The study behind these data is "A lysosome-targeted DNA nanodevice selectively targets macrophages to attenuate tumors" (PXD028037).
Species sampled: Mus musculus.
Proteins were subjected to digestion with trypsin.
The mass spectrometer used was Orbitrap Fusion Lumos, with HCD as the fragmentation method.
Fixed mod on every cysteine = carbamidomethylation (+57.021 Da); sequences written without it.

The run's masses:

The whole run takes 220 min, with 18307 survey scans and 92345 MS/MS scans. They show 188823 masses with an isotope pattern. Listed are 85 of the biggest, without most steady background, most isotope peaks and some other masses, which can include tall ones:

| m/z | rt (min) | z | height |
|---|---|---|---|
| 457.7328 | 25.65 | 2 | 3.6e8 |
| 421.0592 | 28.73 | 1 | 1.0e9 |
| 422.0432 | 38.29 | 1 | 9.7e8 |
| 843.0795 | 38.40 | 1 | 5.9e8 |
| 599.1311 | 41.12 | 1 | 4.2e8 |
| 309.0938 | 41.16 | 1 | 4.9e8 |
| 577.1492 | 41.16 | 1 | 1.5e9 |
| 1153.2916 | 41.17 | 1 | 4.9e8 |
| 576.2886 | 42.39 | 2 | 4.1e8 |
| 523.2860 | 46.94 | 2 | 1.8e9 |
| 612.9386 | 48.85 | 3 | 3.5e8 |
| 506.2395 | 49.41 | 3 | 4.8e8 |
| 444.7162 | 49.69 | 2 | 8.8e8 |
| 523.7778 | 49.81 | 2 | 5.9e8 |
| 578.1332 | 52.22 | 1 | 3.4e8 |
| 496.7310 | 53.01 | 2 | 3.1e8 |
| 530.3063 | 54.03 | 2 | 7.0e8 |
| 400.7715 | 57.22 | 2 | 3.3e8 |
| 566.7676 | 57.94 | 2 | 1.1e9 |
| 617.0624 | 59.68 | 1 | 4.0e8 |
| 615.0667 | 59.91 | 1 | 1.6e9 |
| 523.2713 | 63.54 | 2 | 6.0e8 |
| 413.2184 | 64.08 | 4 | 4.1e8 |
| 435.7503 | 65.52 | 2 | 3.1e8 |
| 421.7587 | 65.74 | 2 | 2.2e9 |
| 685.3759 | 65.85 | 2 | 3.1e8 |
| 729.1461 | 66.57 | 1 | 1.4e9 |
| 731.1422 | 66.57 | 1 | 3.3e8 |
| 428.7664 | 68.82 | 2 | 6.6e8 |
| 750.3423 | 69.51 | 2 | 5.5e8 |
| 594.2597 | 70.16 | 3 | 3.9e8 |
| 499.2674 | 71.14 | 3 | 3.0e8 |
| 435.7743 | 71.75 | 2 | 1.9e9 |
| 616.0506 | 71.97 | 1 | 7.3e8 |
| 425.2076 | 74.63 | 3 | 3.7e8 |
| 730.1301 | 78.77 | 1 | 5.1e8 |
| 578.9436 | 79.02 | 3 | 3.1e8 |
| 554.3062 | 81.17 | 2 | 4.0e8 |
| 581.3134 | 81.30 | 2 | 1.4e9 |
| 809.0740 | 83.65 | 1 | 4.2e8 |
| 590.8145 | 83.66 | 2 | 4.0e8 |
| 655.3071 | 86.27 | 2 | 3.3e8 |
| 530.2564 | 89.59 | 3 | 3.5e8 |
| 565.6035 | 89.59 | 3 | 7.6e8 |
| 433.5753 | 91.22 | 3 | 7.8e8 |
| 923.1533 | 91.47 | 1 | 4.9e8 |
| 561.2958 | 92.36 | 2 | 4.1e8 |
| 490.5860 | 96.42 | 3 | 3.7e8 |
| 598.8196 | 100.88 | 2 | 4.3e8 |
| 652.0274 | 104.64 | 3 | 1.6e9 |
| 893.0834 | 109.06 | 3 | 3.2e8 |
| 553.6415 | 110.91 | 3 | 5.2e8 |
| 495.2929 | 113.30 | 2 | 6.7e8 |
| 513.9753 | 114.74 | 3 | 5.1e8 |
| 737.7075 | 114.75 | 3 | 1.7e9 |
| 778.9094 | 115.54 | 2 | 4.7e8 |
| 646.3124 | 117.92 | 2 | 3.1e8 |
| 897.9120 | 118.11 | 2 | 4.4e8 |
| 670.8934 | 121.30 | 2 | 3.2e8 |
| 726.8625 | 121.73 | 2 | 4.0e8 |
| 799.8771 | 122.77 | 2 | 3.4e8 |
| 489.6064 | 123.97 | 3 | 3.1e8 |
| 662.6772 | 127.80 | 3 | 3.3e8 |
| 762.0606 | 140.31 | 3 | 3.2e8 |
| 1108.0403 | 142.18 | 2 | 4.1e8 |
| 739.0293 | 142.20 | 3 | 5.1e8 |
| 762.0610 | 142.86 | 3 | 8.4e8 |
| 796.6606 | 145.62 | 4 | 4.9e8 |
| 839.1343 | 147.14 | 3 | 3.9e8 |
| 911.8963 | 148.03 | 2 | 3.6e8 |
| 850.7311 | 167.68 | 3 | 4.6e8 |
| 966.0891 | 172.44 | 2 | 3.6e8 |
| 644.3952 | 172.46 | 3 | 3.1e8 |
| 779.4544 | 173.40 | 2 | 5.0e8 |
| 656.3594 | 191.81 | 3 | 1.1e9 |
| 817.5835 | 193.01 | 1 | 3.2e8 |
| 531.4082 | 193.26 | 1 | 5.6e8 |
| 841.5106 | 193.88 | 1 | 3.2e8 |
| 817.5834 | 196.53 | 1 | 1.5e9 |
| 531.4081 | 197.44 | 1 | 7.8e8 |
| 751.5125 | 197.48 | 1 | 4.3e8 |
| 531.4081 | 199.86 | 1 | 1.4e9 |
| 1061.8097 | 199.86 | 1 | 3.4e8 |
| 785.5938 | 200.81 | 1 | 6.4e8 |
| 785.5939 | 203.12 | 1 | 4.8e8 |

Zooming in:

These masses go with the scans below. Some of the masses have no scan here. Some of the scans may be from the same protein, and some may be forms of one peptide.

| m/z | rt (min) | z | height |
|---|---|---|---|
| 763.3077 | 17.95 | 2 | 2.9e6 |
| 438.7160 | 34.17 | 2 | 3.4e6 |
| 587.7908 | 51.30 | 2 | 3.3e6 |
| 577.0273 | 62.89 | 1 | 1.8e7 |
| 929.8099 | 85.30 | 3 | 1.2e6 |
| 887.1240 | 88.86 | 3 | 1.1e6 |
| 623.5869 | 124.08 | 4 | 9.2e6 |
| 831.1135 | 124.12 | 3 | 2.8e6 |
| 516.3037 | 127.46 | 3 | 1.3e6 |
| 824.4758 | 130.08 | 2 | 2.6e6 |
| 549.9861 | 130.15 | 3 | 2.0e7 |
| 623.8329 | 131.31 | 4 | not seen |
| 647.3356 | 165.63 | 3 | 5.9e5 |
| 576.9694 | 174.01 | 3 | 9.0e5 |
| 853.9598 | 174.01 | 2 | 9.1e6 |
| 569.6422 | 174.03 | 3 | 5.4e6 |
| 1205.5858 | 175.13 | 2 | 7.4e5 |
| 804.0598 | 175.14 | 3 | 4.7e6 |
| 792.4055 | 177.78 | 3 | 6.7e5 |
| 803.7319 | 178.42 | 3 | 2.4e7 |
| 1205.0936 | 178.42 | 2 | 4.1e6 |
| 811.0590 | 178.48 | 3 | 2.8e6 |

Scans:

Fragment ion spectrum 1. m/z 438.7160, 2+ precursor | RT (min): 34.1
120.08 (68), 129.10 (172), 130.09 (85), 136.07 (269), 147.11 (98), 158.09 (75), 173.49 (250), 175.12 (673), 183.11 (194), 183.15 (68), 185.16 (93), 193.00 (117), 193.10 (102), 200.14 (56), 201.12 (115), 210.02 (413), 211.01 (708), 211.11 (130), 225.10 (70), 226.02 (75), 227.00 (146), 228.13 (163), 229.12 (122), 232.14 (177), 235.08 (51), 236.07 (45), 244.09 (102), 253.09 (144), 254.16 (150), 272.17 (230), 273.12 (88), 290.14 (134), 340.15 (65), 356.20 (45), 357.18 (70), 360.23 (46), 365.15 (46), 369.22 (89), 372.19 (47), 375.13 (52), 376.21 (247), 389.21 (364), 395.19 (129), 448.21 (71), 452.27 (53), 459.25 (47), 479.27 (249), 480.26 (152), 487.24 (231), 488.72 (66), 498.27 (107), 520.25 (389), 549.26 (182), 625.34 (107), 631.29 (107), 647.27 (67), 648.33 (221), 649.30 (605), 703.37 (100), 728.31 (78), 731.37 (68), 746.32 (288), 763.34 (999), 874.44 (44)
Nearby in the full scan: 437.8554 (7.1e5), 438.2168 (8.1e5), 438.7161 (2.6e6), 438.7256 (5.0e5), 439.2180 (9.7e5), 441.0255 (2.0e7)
Top candidate: INEMVDR (prob. 99%)
Protein: N-acetyl-D-glucosamine kinase (Nagk, Q9QZ08)
Fragment annotation:
  158.09 y(1)-NH3+
  175.12 y(1)+
  200.14 a(2)+
  211.11 b(2)-NH3+
  228.13 b(2)+
  273.12 y(2)-NH3+
  290.14 y(2)+
  340.15 b(3)-NH3+
  357.18 b(3)+
  372.19 y(3)-NH3+
  375.13 internal-NEM
  389.21 y(3)+
  520.25 y(4)+
  631.29 y(5)-H2O+
  649.30 y(5)+
  746.32 y(6)-NH3+
  763.34 y(6)+

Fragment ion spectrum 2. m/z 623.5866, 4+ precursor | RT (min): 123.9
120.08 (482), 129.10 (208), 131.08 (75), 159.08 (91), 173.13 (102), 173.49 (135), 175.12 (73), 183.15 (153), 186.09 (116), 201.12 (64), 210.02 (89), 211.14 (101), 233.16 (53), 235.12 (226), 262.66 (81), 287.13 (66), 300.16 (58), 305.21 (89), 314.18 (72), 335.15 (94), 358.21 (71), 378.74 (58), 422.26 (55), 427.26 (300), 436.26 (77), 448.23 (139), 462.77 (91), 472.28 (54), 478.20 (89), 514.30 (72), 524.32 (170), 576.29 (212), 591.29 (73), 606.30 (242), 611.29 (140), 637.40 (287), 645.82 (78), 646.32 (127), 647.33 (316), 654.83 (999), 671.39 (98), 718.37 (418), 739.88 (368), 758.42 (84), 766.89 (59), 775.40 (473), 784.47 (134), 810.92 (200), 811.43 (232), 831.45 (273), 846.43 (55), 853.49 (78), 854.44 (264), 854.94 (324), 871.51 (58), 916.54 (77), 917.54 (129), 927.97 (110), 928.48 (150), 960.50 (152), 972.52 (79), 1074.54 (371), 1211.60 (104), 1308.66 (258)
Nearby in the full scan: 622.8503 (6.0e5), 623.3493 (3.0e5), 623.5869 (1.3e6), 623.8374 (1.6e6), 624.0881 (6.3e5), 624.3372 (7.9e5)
Top candidate: GQKIPIFSAAGLPHNEIAAQICR (prob. 99%)
Protein: V-type proton ATPase subunit B, brain isoform (Atp6v1b2, P62814) (or a close relative)
Fragment annotation:
  120.08 immonium F
  131.08 internal-SA-CO
  159.08 internal-SA
  175.12 y(1)+
  183.15 internal-IP-CO
  186.09 b(2)+
  211.14 internal-IP
  235.12 internal-PH
  262.66 b(5)++
  287.13 internal-SAAG
  314.18 b(3)+
  335.15 y(2)+
  358.21 internal-PIF
  427.26 b(4)+
  436.26 b(8)++
  448.23 y(3)+
  462.77 b(9)-H2O++
  478.20 internal-PHNE
  524.32 b(5)+
  576.29 y(4)+
  591.29 internal-PHNEI
  606.30 y(10)++
  637.40 b(6)+
  645.82 y(11)-H2O++
  646.32 y(11)-NH3++
  647.33 y(5)+
  654.83 y(11)++
  718.37 y(6)+
  739.88 y(13)++
  766.89 y(14)-NH3++
  775.40 y(14)++
  784.47 b(7)+
  810.92 y(15)++
  811.43 y(15)++ M+1
  831.45 y(7)+
  853.49 b(8)-H2O+
  854.44 y(16)++
  854.94 y(16)++ M+1
  871.51 b(8)+
  927.97 y(17)++
  928.48 y(17)++ M+1
  960.50 y(8)+
  1074.54 y(9)+
  1211.60 y(10)+
  1308.66 y(11)+

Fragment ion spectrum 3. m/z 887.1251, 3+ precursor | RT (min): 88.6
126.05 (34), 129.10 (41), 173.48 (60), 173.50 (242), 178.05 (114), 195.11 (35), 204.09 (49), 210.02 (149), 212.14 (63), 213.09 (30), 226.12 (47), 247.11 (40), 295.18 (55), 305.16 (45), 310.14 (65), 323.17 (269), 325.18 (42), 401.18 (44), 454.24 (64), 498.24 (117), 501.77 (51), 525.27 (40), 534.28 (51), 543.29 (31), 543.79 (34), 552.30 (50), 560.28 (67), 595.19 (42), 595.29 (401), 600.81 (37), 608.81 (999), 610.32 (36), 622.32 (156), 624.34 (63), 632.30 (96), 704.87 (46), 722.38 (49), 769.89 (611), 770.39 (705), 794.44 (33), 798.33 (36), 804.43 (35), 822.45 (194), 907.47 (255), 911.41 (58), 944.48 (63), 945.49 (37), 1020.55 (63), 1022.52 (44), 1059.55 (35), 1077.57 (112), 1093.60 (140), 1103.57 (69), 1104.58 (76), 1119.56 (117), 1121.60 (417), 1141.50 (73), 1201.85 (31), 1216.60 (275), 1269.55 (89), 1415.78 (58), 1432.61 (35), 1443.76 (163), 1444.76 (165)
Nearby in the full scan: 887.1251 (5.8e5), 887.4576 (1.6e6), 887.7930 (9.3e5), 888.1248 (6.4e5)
Top candidate: RPTTPAPTPTTPPQPPDPSKPPPGPM (prob. 90%)
Protein: E3 ubiquitin-protein ligase PPP1R11 (Ppp1r11, A5A4Y9)
Fragment annotation:
  195.11 internal-PP
  213.09 internal-PD
  226.12 internal-PQ
  247.11 y(2)+
  310.14 internal-PPD
  323.17 internal-PPQ
  401.18 y(4)+
  454.24 y(9)++
  498.24 y(5)+
  501.77 b(10)-H2O++
  525.27 internal-PDPSK
  552.30 b(11)-H2O++
  560.28 y(11)++
  595.29 y(6)+
  608.81 y(12)++
  622.32 internal-PTTPPQ
  624.34 b(6)+
  632.30 internal-PPQPPD
  722.38 b(14)++
  769.89 y(15)++
  770.39 y(15)++ M+1
  804.43 b(8)-H2O+
  822.45 b(8)+
  907.47 y(9)+
  1020.55 b(10)+
  1093.60 a(11)+
  1103.57 b(11)-H2O+
  1104.58 b(11)-NH3+
  1119.56 y(11)+
  1121.60 b(11)+
  1216.60 y(12)+
  1443.76 b(14)+
  1444.76 b(14)+ M+1

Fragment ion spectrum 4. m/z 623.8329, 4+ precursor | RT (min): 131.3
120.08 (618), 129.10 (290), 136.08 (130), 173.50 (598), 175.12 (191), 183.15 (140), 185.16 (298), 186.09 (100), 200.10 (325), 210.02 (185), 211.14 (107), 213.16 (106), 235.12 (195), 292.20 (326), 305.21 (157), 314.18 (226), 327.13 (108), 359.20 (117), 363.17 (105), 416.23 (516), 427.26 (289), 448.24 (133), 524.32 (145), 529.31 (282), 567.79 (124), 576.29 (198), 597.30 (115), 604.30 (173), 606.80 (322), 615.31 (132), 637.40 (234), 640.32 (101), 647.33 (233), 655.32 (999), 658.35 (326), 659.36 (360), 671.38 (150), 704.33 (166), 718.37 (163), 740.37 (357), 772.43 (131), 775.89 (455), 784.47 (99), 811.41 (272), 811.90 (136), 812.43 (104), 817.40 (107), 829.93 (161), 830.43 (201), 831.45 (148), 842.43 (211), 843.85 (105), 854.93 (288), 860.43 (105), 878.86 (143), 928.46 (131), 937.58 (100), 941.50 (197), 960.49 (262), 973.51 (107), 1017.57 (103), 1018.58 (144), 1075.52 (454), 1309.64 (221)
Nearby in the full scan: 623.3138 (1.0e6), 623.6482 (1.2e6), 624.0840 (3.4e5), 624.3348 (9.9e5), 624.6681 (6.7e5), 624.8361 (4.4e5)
Compared with scan 2, the neutral mass is about 0.99 Da heavier. Shared peaks include that scan's b(7)+, y(1)+, y(3)+, y(4)+, y(5)+, y(6)+, y(7)+ and y(8)+. Moved by the same mass, divided by the ion's charge: scan 2's y(9)+ to 1075.52, y(10)++ to 606.80, y(11)+ to 1309.64, y(11)++ to 655.32, y(13)++ to 740.37.
Top candidate: GQKIPIFSAAGLPHN[+0.9840]EIAAQICR (prob. 99%)
Protein: V-type proton ATPase subunit B, brain isoform (Atp6v1b2, P62814) (or a close relative)
Fragment annotation:
  120.08 immonium F
  175.12 y(1)+
  183.15 internal-IP-CO
  186.09 b(2)+
  200.10 internal-AQ
  211.14 internal-IP
  235.12 internal-PH
  314.18 b(3)+
  416.23 y(7)++
  427.26 b(4)+
  448.24 y(3)+
  524.32 b(5)+
  576.29 y(4)+
  606.80 y(10)++
  637.40 b(6)+
  647.33 y(5)+
  655.32 y(11)++
  718.37 y(6)+
  740.37 y(13)++
  775.89 y(14)++
  784.47 b(7)+
  811.41 y(15)++
  812.43 y(22)+++
  831.45 y(7)+
  854.93 y(16)++
  928.46 y(17)++
  960.49 y(8)+
  1075.52 y(9)+
  1309.64 y(11)+

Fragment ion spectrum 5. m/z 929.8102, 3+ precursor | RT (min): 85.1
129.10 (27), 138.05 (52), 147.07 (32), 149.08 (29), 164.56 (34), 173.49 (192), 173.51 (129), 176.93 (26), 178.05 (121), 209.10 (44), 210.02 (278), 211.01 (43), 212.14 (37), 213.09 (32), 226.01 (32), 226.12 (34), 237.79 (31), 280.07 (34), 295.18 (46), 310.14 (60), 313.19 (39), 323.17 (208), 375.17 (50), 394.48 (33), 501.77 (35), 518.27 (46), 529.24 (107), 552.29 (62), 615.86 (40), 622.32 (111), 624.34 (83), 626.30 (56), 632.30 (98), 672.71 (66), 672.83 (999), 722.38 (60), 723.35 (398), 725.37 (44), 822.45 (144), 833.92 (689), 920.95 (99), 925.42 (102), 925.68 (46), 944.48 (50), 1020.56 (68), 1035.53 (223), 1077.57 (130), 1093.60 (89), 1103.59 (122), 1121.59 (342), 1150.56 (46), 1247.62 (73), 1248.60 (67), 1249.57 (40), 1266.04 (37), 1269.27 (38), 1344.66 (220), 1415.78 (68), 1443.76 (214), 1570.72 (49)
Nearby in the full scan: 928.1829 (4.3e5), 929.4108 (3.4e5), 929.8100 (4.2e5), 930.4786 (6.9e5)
Compared with scan 3, this peptide measures about 128.06 Da heavier. The peaks in common include scan 3's b(6)+, b(8)+, b(11)+, b(14)+ and b(14)++. Moved by the same mass: that scan's y(2)+ to 375.17 (y(3)+ here), y(4)+ to 529.24 (y(5)+ here), y(5)+ to 626.30 (y(6)+ here), y(6)+ to 723.35 (y(7)+ here), y(9)+ to 1035.53 (y(10)+ here).
Top candidate: RPTTPAPTPTTPPQPPDPSKPPPGPMQ (prob. 99%)
Protein: E3 ubiquitin-protein ligase PPP1R11 (Ppp1r11, A5A4Y9)
Fragment annotation:
  147.07 y(1)+
  213.09 internal-PD
  310.14 internal-PPD
  313.19 internal-PSK
  323.17 internal-PPQ
  375.17 y(3)+
  501.77 b(10)-H2O++
  518.27 y(10)++
  529.24 y(5)+
  552.29 b(11)-H2O++
  622.32 internal-PTTPPQ
  624.34 b(6)+
  626.30 y(6)+
  632.30 internal-PPQPPD
  672.83 y(13)++
  722.38 b(14)++
  723.35 y(7)+
  822.45 b(8)+
  833.92 y(16)++
  1035.53 y(10)+
  1093.60 a(11)+
  1103.59 b(11)-H2O+
  1121.59 b(11)+
  1150.56 y(11)+
  1247.62 y(12)+
  1344.66 y(13)+
  1443.76 b(14)+

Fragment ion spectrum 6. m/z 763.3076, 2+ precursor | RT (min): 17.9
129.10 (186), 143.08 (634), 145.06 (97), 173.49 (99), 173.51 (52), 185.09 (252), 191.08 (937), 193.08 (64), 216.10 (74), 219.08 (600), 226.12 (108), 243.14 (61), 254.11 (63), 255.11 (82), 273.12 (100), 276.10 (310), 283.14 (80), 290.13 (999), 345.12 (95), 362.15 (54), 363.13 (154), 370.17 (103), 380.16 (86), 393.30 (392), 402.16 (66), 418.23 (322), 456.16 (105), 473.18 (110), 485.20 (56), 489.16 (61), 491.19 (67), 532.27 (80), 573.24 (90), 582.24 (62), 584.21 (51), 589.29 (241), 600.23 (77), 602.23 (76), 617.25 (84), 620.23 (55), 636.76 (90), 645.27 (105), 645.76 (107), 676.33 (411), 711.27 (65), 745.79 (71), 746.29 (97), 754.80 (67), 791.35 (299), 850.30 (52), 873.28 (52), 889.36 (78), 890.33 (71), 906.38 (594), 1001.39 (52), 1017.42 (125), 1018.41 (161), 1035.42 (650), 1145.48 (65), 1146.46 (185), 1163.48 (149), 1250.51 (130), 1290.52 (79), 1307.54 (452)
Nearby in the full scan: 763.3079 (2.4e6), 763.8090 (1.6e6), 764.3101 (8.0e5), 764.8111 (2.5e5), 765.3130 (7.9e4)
Top candidate: SMGSQEDDSGNKPSS (prob. 99%)
Protein: COP9 signalosome complex subunit 3 (Cops3, O88543)
Fragment annotation:
  145.06 internal-GS
  185.09 internal-PS
  191.08 a(2)+
  193.08 y(2)+
  216.10 internal-SQ
  219.08 b(2)+
  243.14 internal-NK
  255.11 internal-GSQ-H2O
  273.12 internal-GSQ
  276.10 b(3)+
  290.13 y(3)+
  345.12 b(4)-H2O+
  363.13 b(4)+
  402.16 internal-GSQE
  418.23 y(4)+
  473.18 b(5)-H2O+
  491.19 b(5)+
  532.27 y(5)+
  573.24 y(11)-H2O++
  582.24 y(11)++
  589.29 y(6)+
  602.23 b(6)-H2O+
  617.25 y(12)-NH3++
  620.23 b(6)+
  645.27 y(13)-H2O++
  645.76 y(13)-NH3++
  676.33 y(7)+
  711.27 y(14)-NH3++
  754.80 parent-NH3++
  791.35 y(8)+
  889.36 y(9)-NH3+
  906.38 y(9)+
  1017.42 y(10)-H2O+
  1018.41 y(10)-NH3+
  1035.42 y(10)+
  1145.48 y(11)-H2O+
  1146.46 y(11)-NH3+
  1163.48 y(11)+
  1250.51 y(12)+
  1290.52 y(13)-NH3+
  1307.54 y(13)+

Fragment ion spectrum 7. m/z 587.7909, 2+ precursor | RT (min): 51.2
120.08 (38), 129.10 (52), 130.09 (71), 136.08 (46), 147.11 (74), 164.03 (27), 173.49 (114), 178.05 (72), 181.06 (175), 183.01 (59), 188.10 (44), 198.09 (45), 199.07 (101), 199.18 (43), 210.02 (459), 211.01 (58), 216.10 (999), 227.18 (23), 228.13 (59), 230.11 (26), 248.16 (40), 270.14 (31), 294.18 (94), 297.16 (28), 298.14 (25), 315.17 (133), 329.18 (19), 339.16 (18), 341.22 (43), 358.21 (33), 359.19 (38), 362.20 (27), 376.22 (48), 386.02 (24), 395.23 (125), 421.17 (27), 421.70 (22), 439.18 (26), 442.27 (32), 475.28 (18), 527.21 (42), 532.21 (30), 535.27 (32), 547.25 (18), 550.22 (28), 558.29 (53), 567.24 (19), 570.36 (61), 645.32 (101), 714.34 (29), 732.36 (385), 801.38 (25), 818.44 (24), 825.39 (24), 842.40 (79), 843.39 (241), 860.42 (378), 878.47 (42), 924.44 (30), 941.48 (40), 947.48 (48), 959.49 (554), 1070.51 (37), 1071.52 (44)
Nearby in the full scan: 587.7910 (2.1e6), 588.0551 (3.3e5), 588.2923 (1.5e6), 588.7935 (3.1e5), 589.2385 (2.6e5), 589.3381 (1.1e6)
Top candidate: SQVQSSYTFK (prob. 99%)
Protein: Fc receptor, IgG, low affinity III (Fcgr3, A0A0B4J1M6)
Fragment annotation:
  120.08 immonium F
  129.10 y(1)-H2O+
  130.09 y(1)-NH3+
  136.08 immonium Y
  147.11 y(1)+
  188.10 a(2)+
  198.09 b(2)-H2O+
  199.07 b(2)-NH3+
  216.10 b(2)+
  228.13 internal-QV
  294.18 y(2)+
  297.16 b(3)-H2O+
  298.14 b(3)-NH3+
  315.17 b(3)+
  395.23 y(3)+
  421.70 y(7)-H2O++
  439.18 internal-SSYT
  535.27 y(9)-H2O++
  558.29 y(4)+
  645.32 y(5)+
  714.34 y(6)-H2O+
  732.36 y(6)+
  842.40 y(7)-H2O+
  843.39 y(7)-NH3+
  860.42 y(7)+
  941.48 y(8)-H2O+
  959.49 y(8)+
  1070.51 y(9)-NH3+
  1071.52 y(9)-NH3+ M+1

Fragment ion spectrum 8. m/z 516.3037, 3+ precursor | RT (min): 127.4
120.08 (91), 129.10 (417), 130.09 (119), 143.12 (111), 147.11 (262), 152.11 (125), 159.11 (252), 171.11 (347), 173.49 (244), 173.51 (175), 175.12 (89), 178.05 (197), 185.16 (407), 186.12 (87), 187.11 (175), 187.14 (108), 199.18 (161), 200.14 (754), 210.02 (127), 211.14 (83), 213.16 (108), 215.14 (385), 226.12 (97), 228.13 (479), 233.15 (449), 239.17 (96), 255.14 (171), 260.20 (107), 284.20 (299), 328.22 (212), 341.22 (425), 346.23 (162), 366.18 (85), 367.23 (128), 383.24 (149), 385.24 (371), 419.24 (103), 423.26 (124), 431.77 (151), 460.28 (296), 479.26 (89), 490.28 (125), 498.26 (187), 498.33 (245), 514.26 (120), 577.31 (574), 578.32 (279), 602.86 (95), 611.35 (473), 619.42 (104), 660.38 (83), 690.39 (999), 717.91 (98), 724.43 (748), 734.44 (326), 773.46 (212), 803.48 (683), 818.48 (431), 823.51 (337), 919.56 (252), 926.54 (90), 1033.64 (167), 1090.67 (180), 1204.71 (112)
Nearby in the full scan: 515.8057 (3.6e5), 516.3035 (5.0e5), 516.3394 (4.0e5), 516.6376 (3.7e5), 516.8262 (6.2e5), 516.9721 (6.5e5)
Top candidate: VSGVNGPLVILDHVK (prob. 99%)
Protein: V-type proton ATPase subunit B, brain isoform (Atp6v1b2, P62814)
Fragment annotation:
  129.10 y(1)-H2O+
  130.09 y(1)-NH3+
  147.11 y(1)+
  159.11 a(2)+
  187.11 b(2)+
  226.12 b(3)-H2O+
  366.18 internal-LDH
  367.23 internal-GPLV
  383.24 y(3)+
  460.28 y(8)-NH3++
  479.26 internal-ILDH
  498.26 y(4)+
  514.26 b(6)+
  602.86 y(11)++
  611.35 y(5)+
  724.43 y(6)+
  823.51 y(7)+
  919.56 y(8)-NH3+
  1033.64 y(9)+
  1090.67 y(10)+
  1204.71 y(11)+

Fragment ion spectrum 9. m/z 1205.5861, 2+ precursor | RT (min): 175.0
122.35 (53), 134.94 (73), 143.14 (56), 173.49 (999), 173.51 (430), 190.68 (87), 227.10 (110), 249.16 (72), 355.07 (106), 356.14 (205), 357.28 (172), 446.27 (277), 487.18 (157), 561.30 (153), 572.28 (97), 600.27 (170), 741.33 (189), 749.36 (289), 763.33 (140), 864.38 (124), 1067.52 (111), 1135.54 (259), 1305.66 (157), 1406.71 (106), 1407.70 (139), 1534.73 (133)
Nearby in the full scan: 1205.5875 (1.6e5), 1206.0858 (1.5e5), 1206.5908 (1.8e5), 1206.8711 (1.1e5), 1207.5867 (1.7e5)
Top candidate: IYPEEMIQTGISAIDGMN[+0.9840]SIAR (prob. 90%)
Protein: V-type proton ATPase subunit B, brain isoform (Atp6v1b2, P62814)
Fragment annotation:
  249.16 a(2)+
  356.14 internal-PEE
  446.27 y(4)+
  487.18 internal-PEEM
  561.30 y(5)+
  600.27 internal-PEEMI
  749.36 y(7)+
  763.33 b(6)+
  864.38 y(8)+
  1067.52 y(20)++
  1135.54 y(11)+
  1305.66 y(13)+
  1406.71 y(14)+
  1534.73 y(15)+

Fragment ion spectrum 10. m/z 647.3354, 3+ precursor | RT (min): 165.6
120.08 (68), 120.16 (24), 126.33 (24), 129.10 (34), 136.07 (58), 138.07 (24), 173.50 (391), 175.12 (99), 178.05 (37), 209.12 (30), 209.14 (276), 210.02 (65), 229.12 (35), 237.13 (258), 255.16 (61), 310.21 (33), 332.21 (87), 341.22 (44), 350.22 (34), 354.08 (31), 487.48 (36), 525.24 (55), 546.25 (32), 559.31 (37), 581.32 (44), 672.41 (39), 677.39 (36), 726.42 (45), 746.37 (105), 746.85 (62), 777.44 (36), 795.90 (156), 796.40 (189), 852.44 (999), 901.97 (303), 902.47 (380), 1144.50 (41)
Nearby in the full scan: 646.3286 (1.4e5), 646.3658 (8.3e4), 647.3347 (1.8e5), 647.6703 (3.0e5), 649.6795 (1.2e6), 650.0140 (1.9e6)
Top candidate: unidentified

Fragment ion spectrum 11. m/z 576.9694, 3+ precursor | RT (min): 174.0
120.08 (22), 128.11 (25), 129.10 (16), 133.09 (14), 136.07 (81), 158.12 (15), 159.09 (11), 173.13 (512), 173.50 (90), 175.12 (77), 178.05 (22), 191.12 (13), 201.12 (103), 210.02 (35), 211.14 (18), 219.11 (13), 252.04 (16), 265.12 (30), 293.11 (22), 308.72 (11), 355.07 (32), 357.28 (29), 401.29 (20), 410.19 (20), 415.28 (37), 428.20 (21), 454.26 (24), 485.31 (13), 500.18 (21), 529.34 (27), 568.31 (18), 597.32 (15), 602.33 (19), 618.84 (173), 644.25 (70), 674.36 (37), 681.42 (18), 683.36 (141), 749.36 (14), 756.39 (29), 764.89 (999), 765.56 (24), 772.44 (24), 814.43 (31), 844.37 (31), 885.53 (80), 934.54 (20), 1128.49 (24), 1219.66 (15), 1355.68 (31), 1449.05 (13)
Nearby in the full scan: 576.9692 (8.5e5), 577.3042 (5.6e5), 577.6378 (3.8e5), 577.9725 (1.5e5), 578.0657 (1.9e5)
Top candidate: TVYETLDIGWQLLR with a sodium ion in place of a proton (+21.982 Da) (unlocalised) (prob. 90%)
Protein: V-type proton ATPase subunit B, brain isoform (Atp6v1b2, P62814)
Fragment annotation:
  136.07 immonium Y
  159.09 immonium W
  173.13 a(2)+
  175.12 y(1)+
  201.12 b(2)+
  265.12 internal-YE-CO
  293.11 internal-YE
  401.29 y(3)+
  529.34 y(4)+
  568.31 y(9)++
  618.84 y(10)++
  674.36 y(11)-H2O++
  683.36 y(11)++
  756.39 y(12)-NH3++
  764.89 y(12)++
  772.44 y(6)+
  814.43 y(13)++
  844.37 b(7)+
  885.53 y(7)+
  1219.66 y(10)-NH3+

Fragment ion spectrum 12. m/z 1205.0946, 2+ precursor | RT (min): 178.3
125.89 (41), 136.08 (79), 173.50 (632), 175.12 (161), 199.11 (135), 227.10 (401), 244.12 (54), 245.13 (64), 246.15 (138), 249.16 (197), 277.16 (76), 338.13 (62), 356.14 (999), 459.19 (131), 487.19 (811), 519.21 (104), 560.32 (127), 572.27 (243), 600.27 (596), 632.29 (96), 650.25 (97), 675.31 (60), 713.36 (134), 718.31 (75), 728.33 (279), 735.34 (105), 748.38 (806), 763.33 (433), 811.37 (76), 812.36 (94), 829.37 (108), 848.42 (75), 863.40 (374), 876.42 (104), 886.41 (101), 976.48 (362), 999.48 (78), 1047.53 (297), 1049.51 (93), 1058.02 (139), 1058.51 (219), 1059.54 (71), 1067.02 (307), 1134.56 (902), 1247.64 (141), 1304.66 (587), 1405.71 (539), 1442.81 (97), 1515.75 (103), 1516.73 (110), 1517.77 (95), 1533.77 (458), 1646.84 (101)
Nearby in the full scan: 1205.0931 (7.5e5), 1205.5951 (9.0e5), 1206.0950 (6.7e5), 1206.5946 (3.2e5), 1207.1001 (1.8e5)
Relative to scan 9, the neutral mass is about 0.98 Da lighter. Shared peaks include scan 9's b(6)+. Moved by the same mass: scan 9's y(5)+ to 560.32, y(7)+ to 748.38, y(8)+ to 863.40, y(11)+ to 1134.56, y(13)+ to 1304.66.
Top candidate: IYPEEMIQTGISAIDGMNSIAR (prob. 99%)
Protein: V-type proton ATPase subunit B, brain isoform (Atp6v1b2, P62814)
Fragment annotation:
  136.08 immonium Y
  175.12 y(1)+
  199.11 internal-PE-CO
  227.10 internal-PE
  245.13 internal-MI
  246.15 y(2)+
  249.16 a(2)+
  277.16 b(2)+
  338.13 internal-PEE-H2O
  356.14 internal-PEE
  487.19 internal-PEEM
  519.21 internal-YPEE
  560.32 y(5)+
  600.27 internal-PEEMI
  632.29 b(5)+
  728.33 internal-PEEMIQ
  735.34 a(6)+
  748.38 y(7)+
  763.33 b(6)+
  848.42 a(7)+
  863.40 y(8)+
  876.42 b(7)+
  976.48 y(9)+
  1047.53 y(10)+
  1058.02 y(20)-H2O++
  1058.51 y(20)-NH3++
  1067.02 y(20)++
  1134.56 y(11)+
  1247.64 y(12)+
  1304.66 y(13)+
  1405.71 y(14)+
  1515.75 y(15)-H2O+
  1516.73 y(15)-NH3+
  1533.77 y(15)+
  1646.84 y(16)+

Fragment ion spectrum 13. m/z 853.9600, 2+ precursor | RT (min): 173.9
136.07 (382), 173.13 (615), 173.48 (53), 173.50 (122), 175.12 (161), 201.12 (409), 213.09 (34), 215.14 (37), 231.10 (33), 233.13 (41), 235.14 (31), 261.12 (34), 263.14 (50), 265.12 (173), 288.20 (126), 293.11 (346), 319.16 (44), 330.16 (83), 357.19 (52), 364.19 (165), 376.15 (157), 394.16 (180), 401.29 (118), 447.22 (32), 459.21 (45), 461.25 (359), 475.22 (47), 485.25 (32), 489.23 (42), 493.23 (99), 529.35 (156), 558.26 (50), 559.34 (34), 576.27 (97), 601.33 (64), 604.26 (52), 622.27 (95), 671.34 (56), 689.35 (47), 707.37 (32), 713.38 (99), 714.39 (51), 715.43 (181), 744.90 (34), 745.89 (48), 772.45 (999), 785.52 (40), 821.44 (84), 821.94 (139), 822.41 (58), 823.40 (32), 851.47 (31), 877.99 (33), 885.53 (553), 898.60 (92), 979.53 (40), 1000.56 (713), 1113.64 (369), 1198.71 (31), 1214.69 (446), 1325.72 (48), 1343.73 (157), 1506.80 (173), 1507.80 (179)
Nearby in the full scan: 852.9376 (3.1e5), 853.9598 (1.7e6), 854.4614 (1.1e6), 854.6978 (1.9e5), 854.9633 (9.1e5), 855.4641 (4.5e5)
Compared with scan 11, the neutral mass is about 21.98 Da lighter. Recurring here: that scan's b(2)+, y(1)+, y(3)+, y(4)+, y(6)+ and y(7)+.
Top candidate: TVYETLDIGWQLLR (prob. 99%)
Protein: V-type proton ATPase subunit B, brain isoform (Atp6v1b2, P62814)
Fragment annotation:
  136.07 immonium Y
  173.13 a(2)+
  175.12 y(1)+
  201.12 b(2)+
  213.09 internal-ET-H2O
  215.14 internal-TL
  231.10 internal-ET
  235.14 internal-VY-CO
  263.14 internal-VY
  265.12 internal-YE-CO
  288.20 y(2)+
  293.11 internal-YE
  330.16 internal-TLD
  357.19 internal-IGW
  364.19 b(3)+
  376.15 internal-YET-H2O
  394.16 internal-YET
  401.29 y(3)+
  459.21 internal-ETLD
  475.22 b(4)-H2O+
  485.25 internal-IGWQ
  493.23 b(4)+
  529.35 y(4)+
  576.27 b(5)-H2O+
  689.35 b(6)-H2O+
  707.37 b(6)+
  715.43 y(5)+
  744.90 y(12)-H2O++
  772.45 y(6)+
  885.53 y(7)+
  1000.56 y(8)+
  1113.64 y(9)+
  1214.69 y(10)+
  1325.72 y(11)-H2O+
  1343.73 y(11)+
  1506.80 y(12)+
  1507.80 y(12)+ M+1

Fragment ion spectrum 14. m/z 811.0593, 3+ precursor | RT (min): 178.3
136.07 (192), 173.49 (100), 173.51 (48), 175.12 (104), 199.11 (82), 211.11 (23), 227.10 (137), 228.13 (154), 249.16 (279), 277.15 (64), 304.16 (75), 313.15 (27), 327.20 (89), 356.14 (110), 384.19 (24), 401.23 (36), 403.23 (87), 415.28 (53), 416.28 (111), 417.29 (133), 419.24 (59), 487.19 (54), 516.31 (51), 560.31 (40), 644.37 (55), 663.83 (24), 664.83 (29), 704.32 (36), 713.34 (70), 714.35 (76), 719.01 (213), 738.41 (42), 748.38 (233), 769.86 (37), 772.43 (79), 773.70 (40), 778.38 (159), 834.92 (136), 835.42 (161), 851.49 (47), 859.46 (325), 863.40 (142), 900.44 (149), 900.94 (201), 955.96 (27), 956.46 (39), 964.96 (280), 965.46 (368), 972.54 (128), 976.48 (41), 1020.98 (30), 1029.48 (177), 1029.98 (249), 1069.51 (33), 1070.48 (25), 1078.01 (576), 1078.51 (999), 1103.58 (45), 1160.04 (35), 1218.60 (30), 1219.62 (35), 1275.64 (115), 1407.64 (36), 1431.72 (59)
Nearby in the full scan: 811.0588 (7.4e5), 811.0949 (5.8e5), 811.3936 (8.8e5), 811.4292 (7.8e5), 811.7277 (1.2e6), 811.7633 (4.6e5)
Top candidate: none found

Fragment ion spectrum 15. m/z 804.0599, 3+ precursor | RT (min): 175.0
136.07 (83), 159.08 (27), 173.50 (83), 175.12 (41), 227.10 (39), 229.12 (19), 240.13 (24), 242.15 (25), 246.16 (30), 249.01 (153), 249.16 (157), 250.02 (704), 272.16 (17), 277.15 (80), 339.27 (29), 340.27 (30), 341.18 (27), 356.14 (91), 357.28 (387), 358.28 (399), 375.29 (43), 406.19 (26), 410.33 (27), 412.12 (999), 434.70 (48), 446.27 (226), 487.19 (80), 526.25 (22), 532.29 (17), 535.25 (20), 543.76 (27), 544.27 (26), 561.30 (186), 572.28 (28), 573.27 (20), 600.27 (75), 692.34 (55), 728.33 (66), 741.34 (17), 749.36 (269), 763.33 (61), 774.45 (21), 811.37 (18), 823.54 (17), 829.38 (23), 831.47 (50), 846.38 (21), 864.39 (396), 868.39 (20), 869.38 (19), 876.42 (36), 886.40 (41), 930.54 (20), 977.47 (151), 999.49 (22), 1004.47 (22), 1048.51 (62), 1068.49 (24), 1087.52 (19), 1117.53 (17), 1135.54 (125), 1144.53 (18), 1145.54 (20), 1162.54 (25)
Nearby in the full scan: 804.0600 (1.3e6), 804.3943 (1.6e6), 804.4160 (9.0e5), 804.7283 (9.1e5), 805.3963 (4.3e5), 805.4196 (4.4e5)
Same neutral mass as scan 9, at another charge and at about the same time. The peaks in common include scan 9's b(6)+, y(4)+, y(5)+, y(7)+, y(8)+ and y(11)+.
Top candidate: IYPEEMIQTGISAIDGMN[+0.9840]SIAR (prob. 99%)
Protein: V-type proton ATPase subunit B, brain isoform (Atp6v1b2, P62814)
Fragment annotation:
  136.07 immonium Y
  175.12 y(1)+
  246.16 y(2)+
  249.16 a(2)+
  272.16 internal-TGI
  277.15 b(2)+
  356.14 internal-PEE
  446.27 y(4)+
  487.19 internal-PEEM
  544.27 y(5)-NH3+
  561.30 y(5)+
  600.27 internal-PEEMI
  692.34 y(6)+
  728.33 internal-PEEMIQ
  749.36 y(7)+
  763.33 b(6)+
  846.38 y(8)-H2O+
  864.39 y(8)+
  876.42 b(7)+
  977.47 y(9)+
  1004.47 b(8)+
  1048.51 y(10)+
  1087.52 b(9)-H2O+
  1117.53 y(11)-H2O+
  1135.54 y(11)+
  1144.53 b(10)-H2O+
  1145.54 b(10)-H2O+ M+1
  1162.54 b(10)+

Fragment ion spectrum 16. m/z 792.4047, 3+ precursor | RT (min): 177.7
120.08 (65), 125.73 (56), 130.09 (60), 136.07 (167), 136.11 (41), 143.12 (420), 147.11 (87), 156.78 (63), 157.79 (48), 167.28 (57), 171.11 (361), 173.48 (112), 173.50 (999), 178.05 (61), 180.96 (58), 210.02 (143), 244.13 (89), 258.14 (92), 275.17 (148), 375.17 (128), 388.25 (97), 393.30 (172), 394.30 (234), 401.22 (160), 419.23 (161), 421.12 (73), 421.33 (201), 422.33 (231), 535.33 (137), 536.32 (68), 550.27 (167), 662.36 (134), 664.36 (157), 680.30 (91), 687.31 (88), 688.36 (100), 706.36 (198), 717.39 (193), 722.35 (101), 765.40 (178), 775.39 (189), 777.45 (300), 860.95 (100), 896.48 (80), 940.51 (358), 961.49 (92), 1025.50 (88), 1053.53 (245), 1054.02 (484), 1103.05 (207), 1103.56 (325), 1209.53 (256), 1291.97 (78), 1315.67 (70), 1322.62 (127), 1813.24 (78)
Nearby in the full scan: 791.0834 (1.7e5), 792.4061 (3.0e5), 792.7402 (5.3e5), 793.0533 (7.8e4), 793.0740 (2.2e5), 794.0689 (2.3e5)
Top candidate: AVVGEEALTSDDLLYLEFLQK + a sodium ion in place of a proton (+21.982 Da) (site open) (prob. 90%)
Protein: V-type proton ATPase subunit B, brain isoform (Atp6v1b2, P62814)
Fragment annotation:
  120.08 immonium F
  130.09 y(1)-NH3+
  136.07 immonium Y
  143.12 a(2)+
  147.11 y(1)+
  171.11 b(2)+
  258.14 y(2)-NH3+
  275.17 y(2)+
  388.25 y(3)+
  535.33 y(4)+
  664.36 y(5)+
  777.45 y(6)+
  940.51 y(7)+
  1053.53 y(18)++
  1103.05 y(19)++
  1103.56 y(19)++ M+1
  1209.53 b(12)+
  1322.62 b(13)+

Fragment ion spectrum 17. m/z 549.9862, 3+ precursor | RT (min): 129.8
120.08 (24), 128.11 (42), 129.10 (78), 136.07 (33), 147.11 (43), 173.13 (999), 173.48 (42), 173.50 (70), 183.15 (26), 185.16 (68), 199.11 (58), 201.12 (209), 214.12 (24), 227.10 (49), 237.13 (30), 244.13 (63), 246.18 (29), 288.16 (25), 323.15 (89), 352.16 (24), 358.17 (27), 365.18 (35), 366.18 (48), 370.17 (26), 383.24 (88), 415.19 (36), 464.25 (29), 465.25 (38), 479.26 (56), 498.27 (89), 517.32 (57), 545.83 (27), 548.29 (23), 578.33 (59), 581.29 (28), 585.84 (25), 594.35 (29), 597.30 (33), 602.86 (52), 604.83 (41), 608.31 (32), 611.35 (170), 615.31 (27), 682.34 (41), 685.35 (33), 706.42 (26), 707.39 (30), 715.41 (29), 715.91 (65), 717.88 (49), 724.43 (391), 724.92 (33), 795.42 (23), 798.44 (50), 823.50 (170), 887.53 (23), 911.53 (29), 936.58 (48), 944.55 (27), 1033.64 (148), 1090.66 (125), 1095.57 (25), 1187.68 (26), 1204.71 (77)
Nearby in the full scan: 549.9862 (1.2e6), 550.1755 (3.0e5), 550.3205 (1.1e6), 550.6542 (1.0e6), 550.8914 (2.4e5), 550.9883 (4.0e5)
Against scan 8, the neutral mass is about 101.05 Da heavier. Shared peaks include that scan's y(4)+, y(5)+, y(6)+, y(7)+, y(9)+, y(10)+, y(11)+ and y(11)++. Moved by the same mass: scan 8's b(2)+ to 288.16 (b(3)+ here), b(6)+ to 615.31 (b(7)+ here).
Top candidate: TVSGVNGPLVILDHVK (prob. 99%)
Protein: V-type proton ATPase subunit B, brain isoform (Atp6v1b2, P62814)
Fragment annotation:
  129.10 y(1)-H2O+
  147.11 y(1)+
  173.13 a(2)+
  201.12 b(2)+
  214.12 internal-VN
  237.13 internal-HV
  244.13 internal-VSG
  246.18 y(2)+
  288.16 b(3)+
  352.16 internal-DHV
  358.17 internal-SGVN
  366.18 internal-LDH
  383.24 y(3)+
  465.25 internal-LDHV
  479.26 internal-ILDH
  498.27 y(4)+
  517.32 y(9)++
  545.83 y(10)++
  594.35 y(11)-NH3++
  597.30 b(7)-H2O+
  602.86 y(11)++
  611.35 y(5)+
  615.31 b(7)+
  715.41 y(14)-H2O++
  715.91 y(14)-NH3++
  724.43 y(6)+
  823.50 y(7)+
  936.58 y(8)+
  1033.64 y(9)+
  1090.66 y(10)+
  1187.68 y(11)-NH3+
  1204.71 y(11)+

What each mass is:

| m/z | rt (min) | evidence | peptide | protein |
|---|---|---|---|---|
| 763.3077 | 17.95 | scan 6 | SMGSQEDDSGNKPSS | Cops3 |
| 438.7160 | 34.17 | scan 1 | INEMVDR | Nagk |
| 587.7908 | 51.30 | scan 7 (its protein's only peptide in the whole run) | SQVQSSYTFK | Fcgr3 (rests on one peptide) |
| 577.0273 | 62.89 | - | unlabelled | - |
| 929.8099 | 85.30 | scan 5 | RPTTPAPTPTTPPQPPDPSKPPPGPMQ | Ppp1r11 |
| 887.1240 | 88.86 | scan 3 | RPTTPAPTPTTPPQPPDPSKPPPGPM | Ppp1r11 |
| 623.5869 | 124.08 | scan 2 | GQKIPIFSAAGLPHNEIAAQICR | Atp6v1b2 (or a close relative) |
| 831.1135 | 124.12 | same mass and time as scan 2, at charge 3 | GQKIPIFSAAGLPHNEIAAQICR | Atp6v1b2 (or a close relative) |
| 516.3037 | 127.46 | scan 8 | VSGVNGPLVILDHVK | Atp6v1b2 |
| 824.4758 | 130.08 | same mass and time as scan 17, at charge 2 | TVSGVNGPLVILDHVK | Atp6v1b2 |
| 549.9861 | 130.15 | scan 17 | TVSGVNGPLVILDHVK | Atp6v1b2 |
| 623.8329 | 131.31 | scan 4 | GQKIPIFSAAGLPHN[+0.9840]EIAAQICR | Atp6v1b2 (or a close relative) |
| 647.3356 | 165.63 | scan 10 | unlabelled | - |
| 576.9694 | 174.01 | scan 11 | TVYETLDIGWQLLR with a sodium ion in place of a proton (+21.982 Da); the site is not settled | Atp6v1b2 |
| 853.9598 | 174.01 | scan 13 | TVYETLDIGWQLLR | Atp6v1b2 |
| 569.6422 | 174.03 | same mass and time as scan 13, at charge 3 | TVYETLDIGWQLLR | Atp6v1b2 |
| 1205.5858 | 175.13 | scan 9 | IYPEEMIQTGISAIDGMN[+0.9840]SIAR | Atp6v1b2 |
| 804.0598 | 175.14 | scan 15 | IYPEEMIQTGISAIDGMN[+0.9840]SIAR | Atp6v1b2 |
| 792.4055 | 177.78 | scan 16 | AVVGEEALTSDDLLYLEFLQK with a sodium ion in place of a proton (+21.982 Da) (unlocalised) | Atp6v1b2 |
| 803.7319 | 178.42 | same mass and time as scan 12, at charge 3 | IYPEEMIQTGISAIDGMNSIAR | Atp6v1b2 |
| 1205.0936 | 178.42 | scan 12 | IYPEEMIQTGISAIDGMNSIAR | Atp6v1b2 |
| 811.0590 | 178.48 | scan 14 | unlabelled | - |

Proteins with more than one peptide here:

- Scans 2, 4, 8, 9, 11, 12, 13, 15, 16 and 17: 6 peptides of V-type proton ATPase subunit B, brain isoform (Atp6v1b2, P62814). These scans cover residues 49-64, 164-208, 437-457 and 472-485 of its 511 residues. 1 of the peptides could also come from a close relative.
- Scans 3 and 5: 2 peptides of E3 ubiquitin-protein ligase PPP1R11 (Ppp1r11, A5A4Y9). These scans cover residues 104-130 of its 131 residues.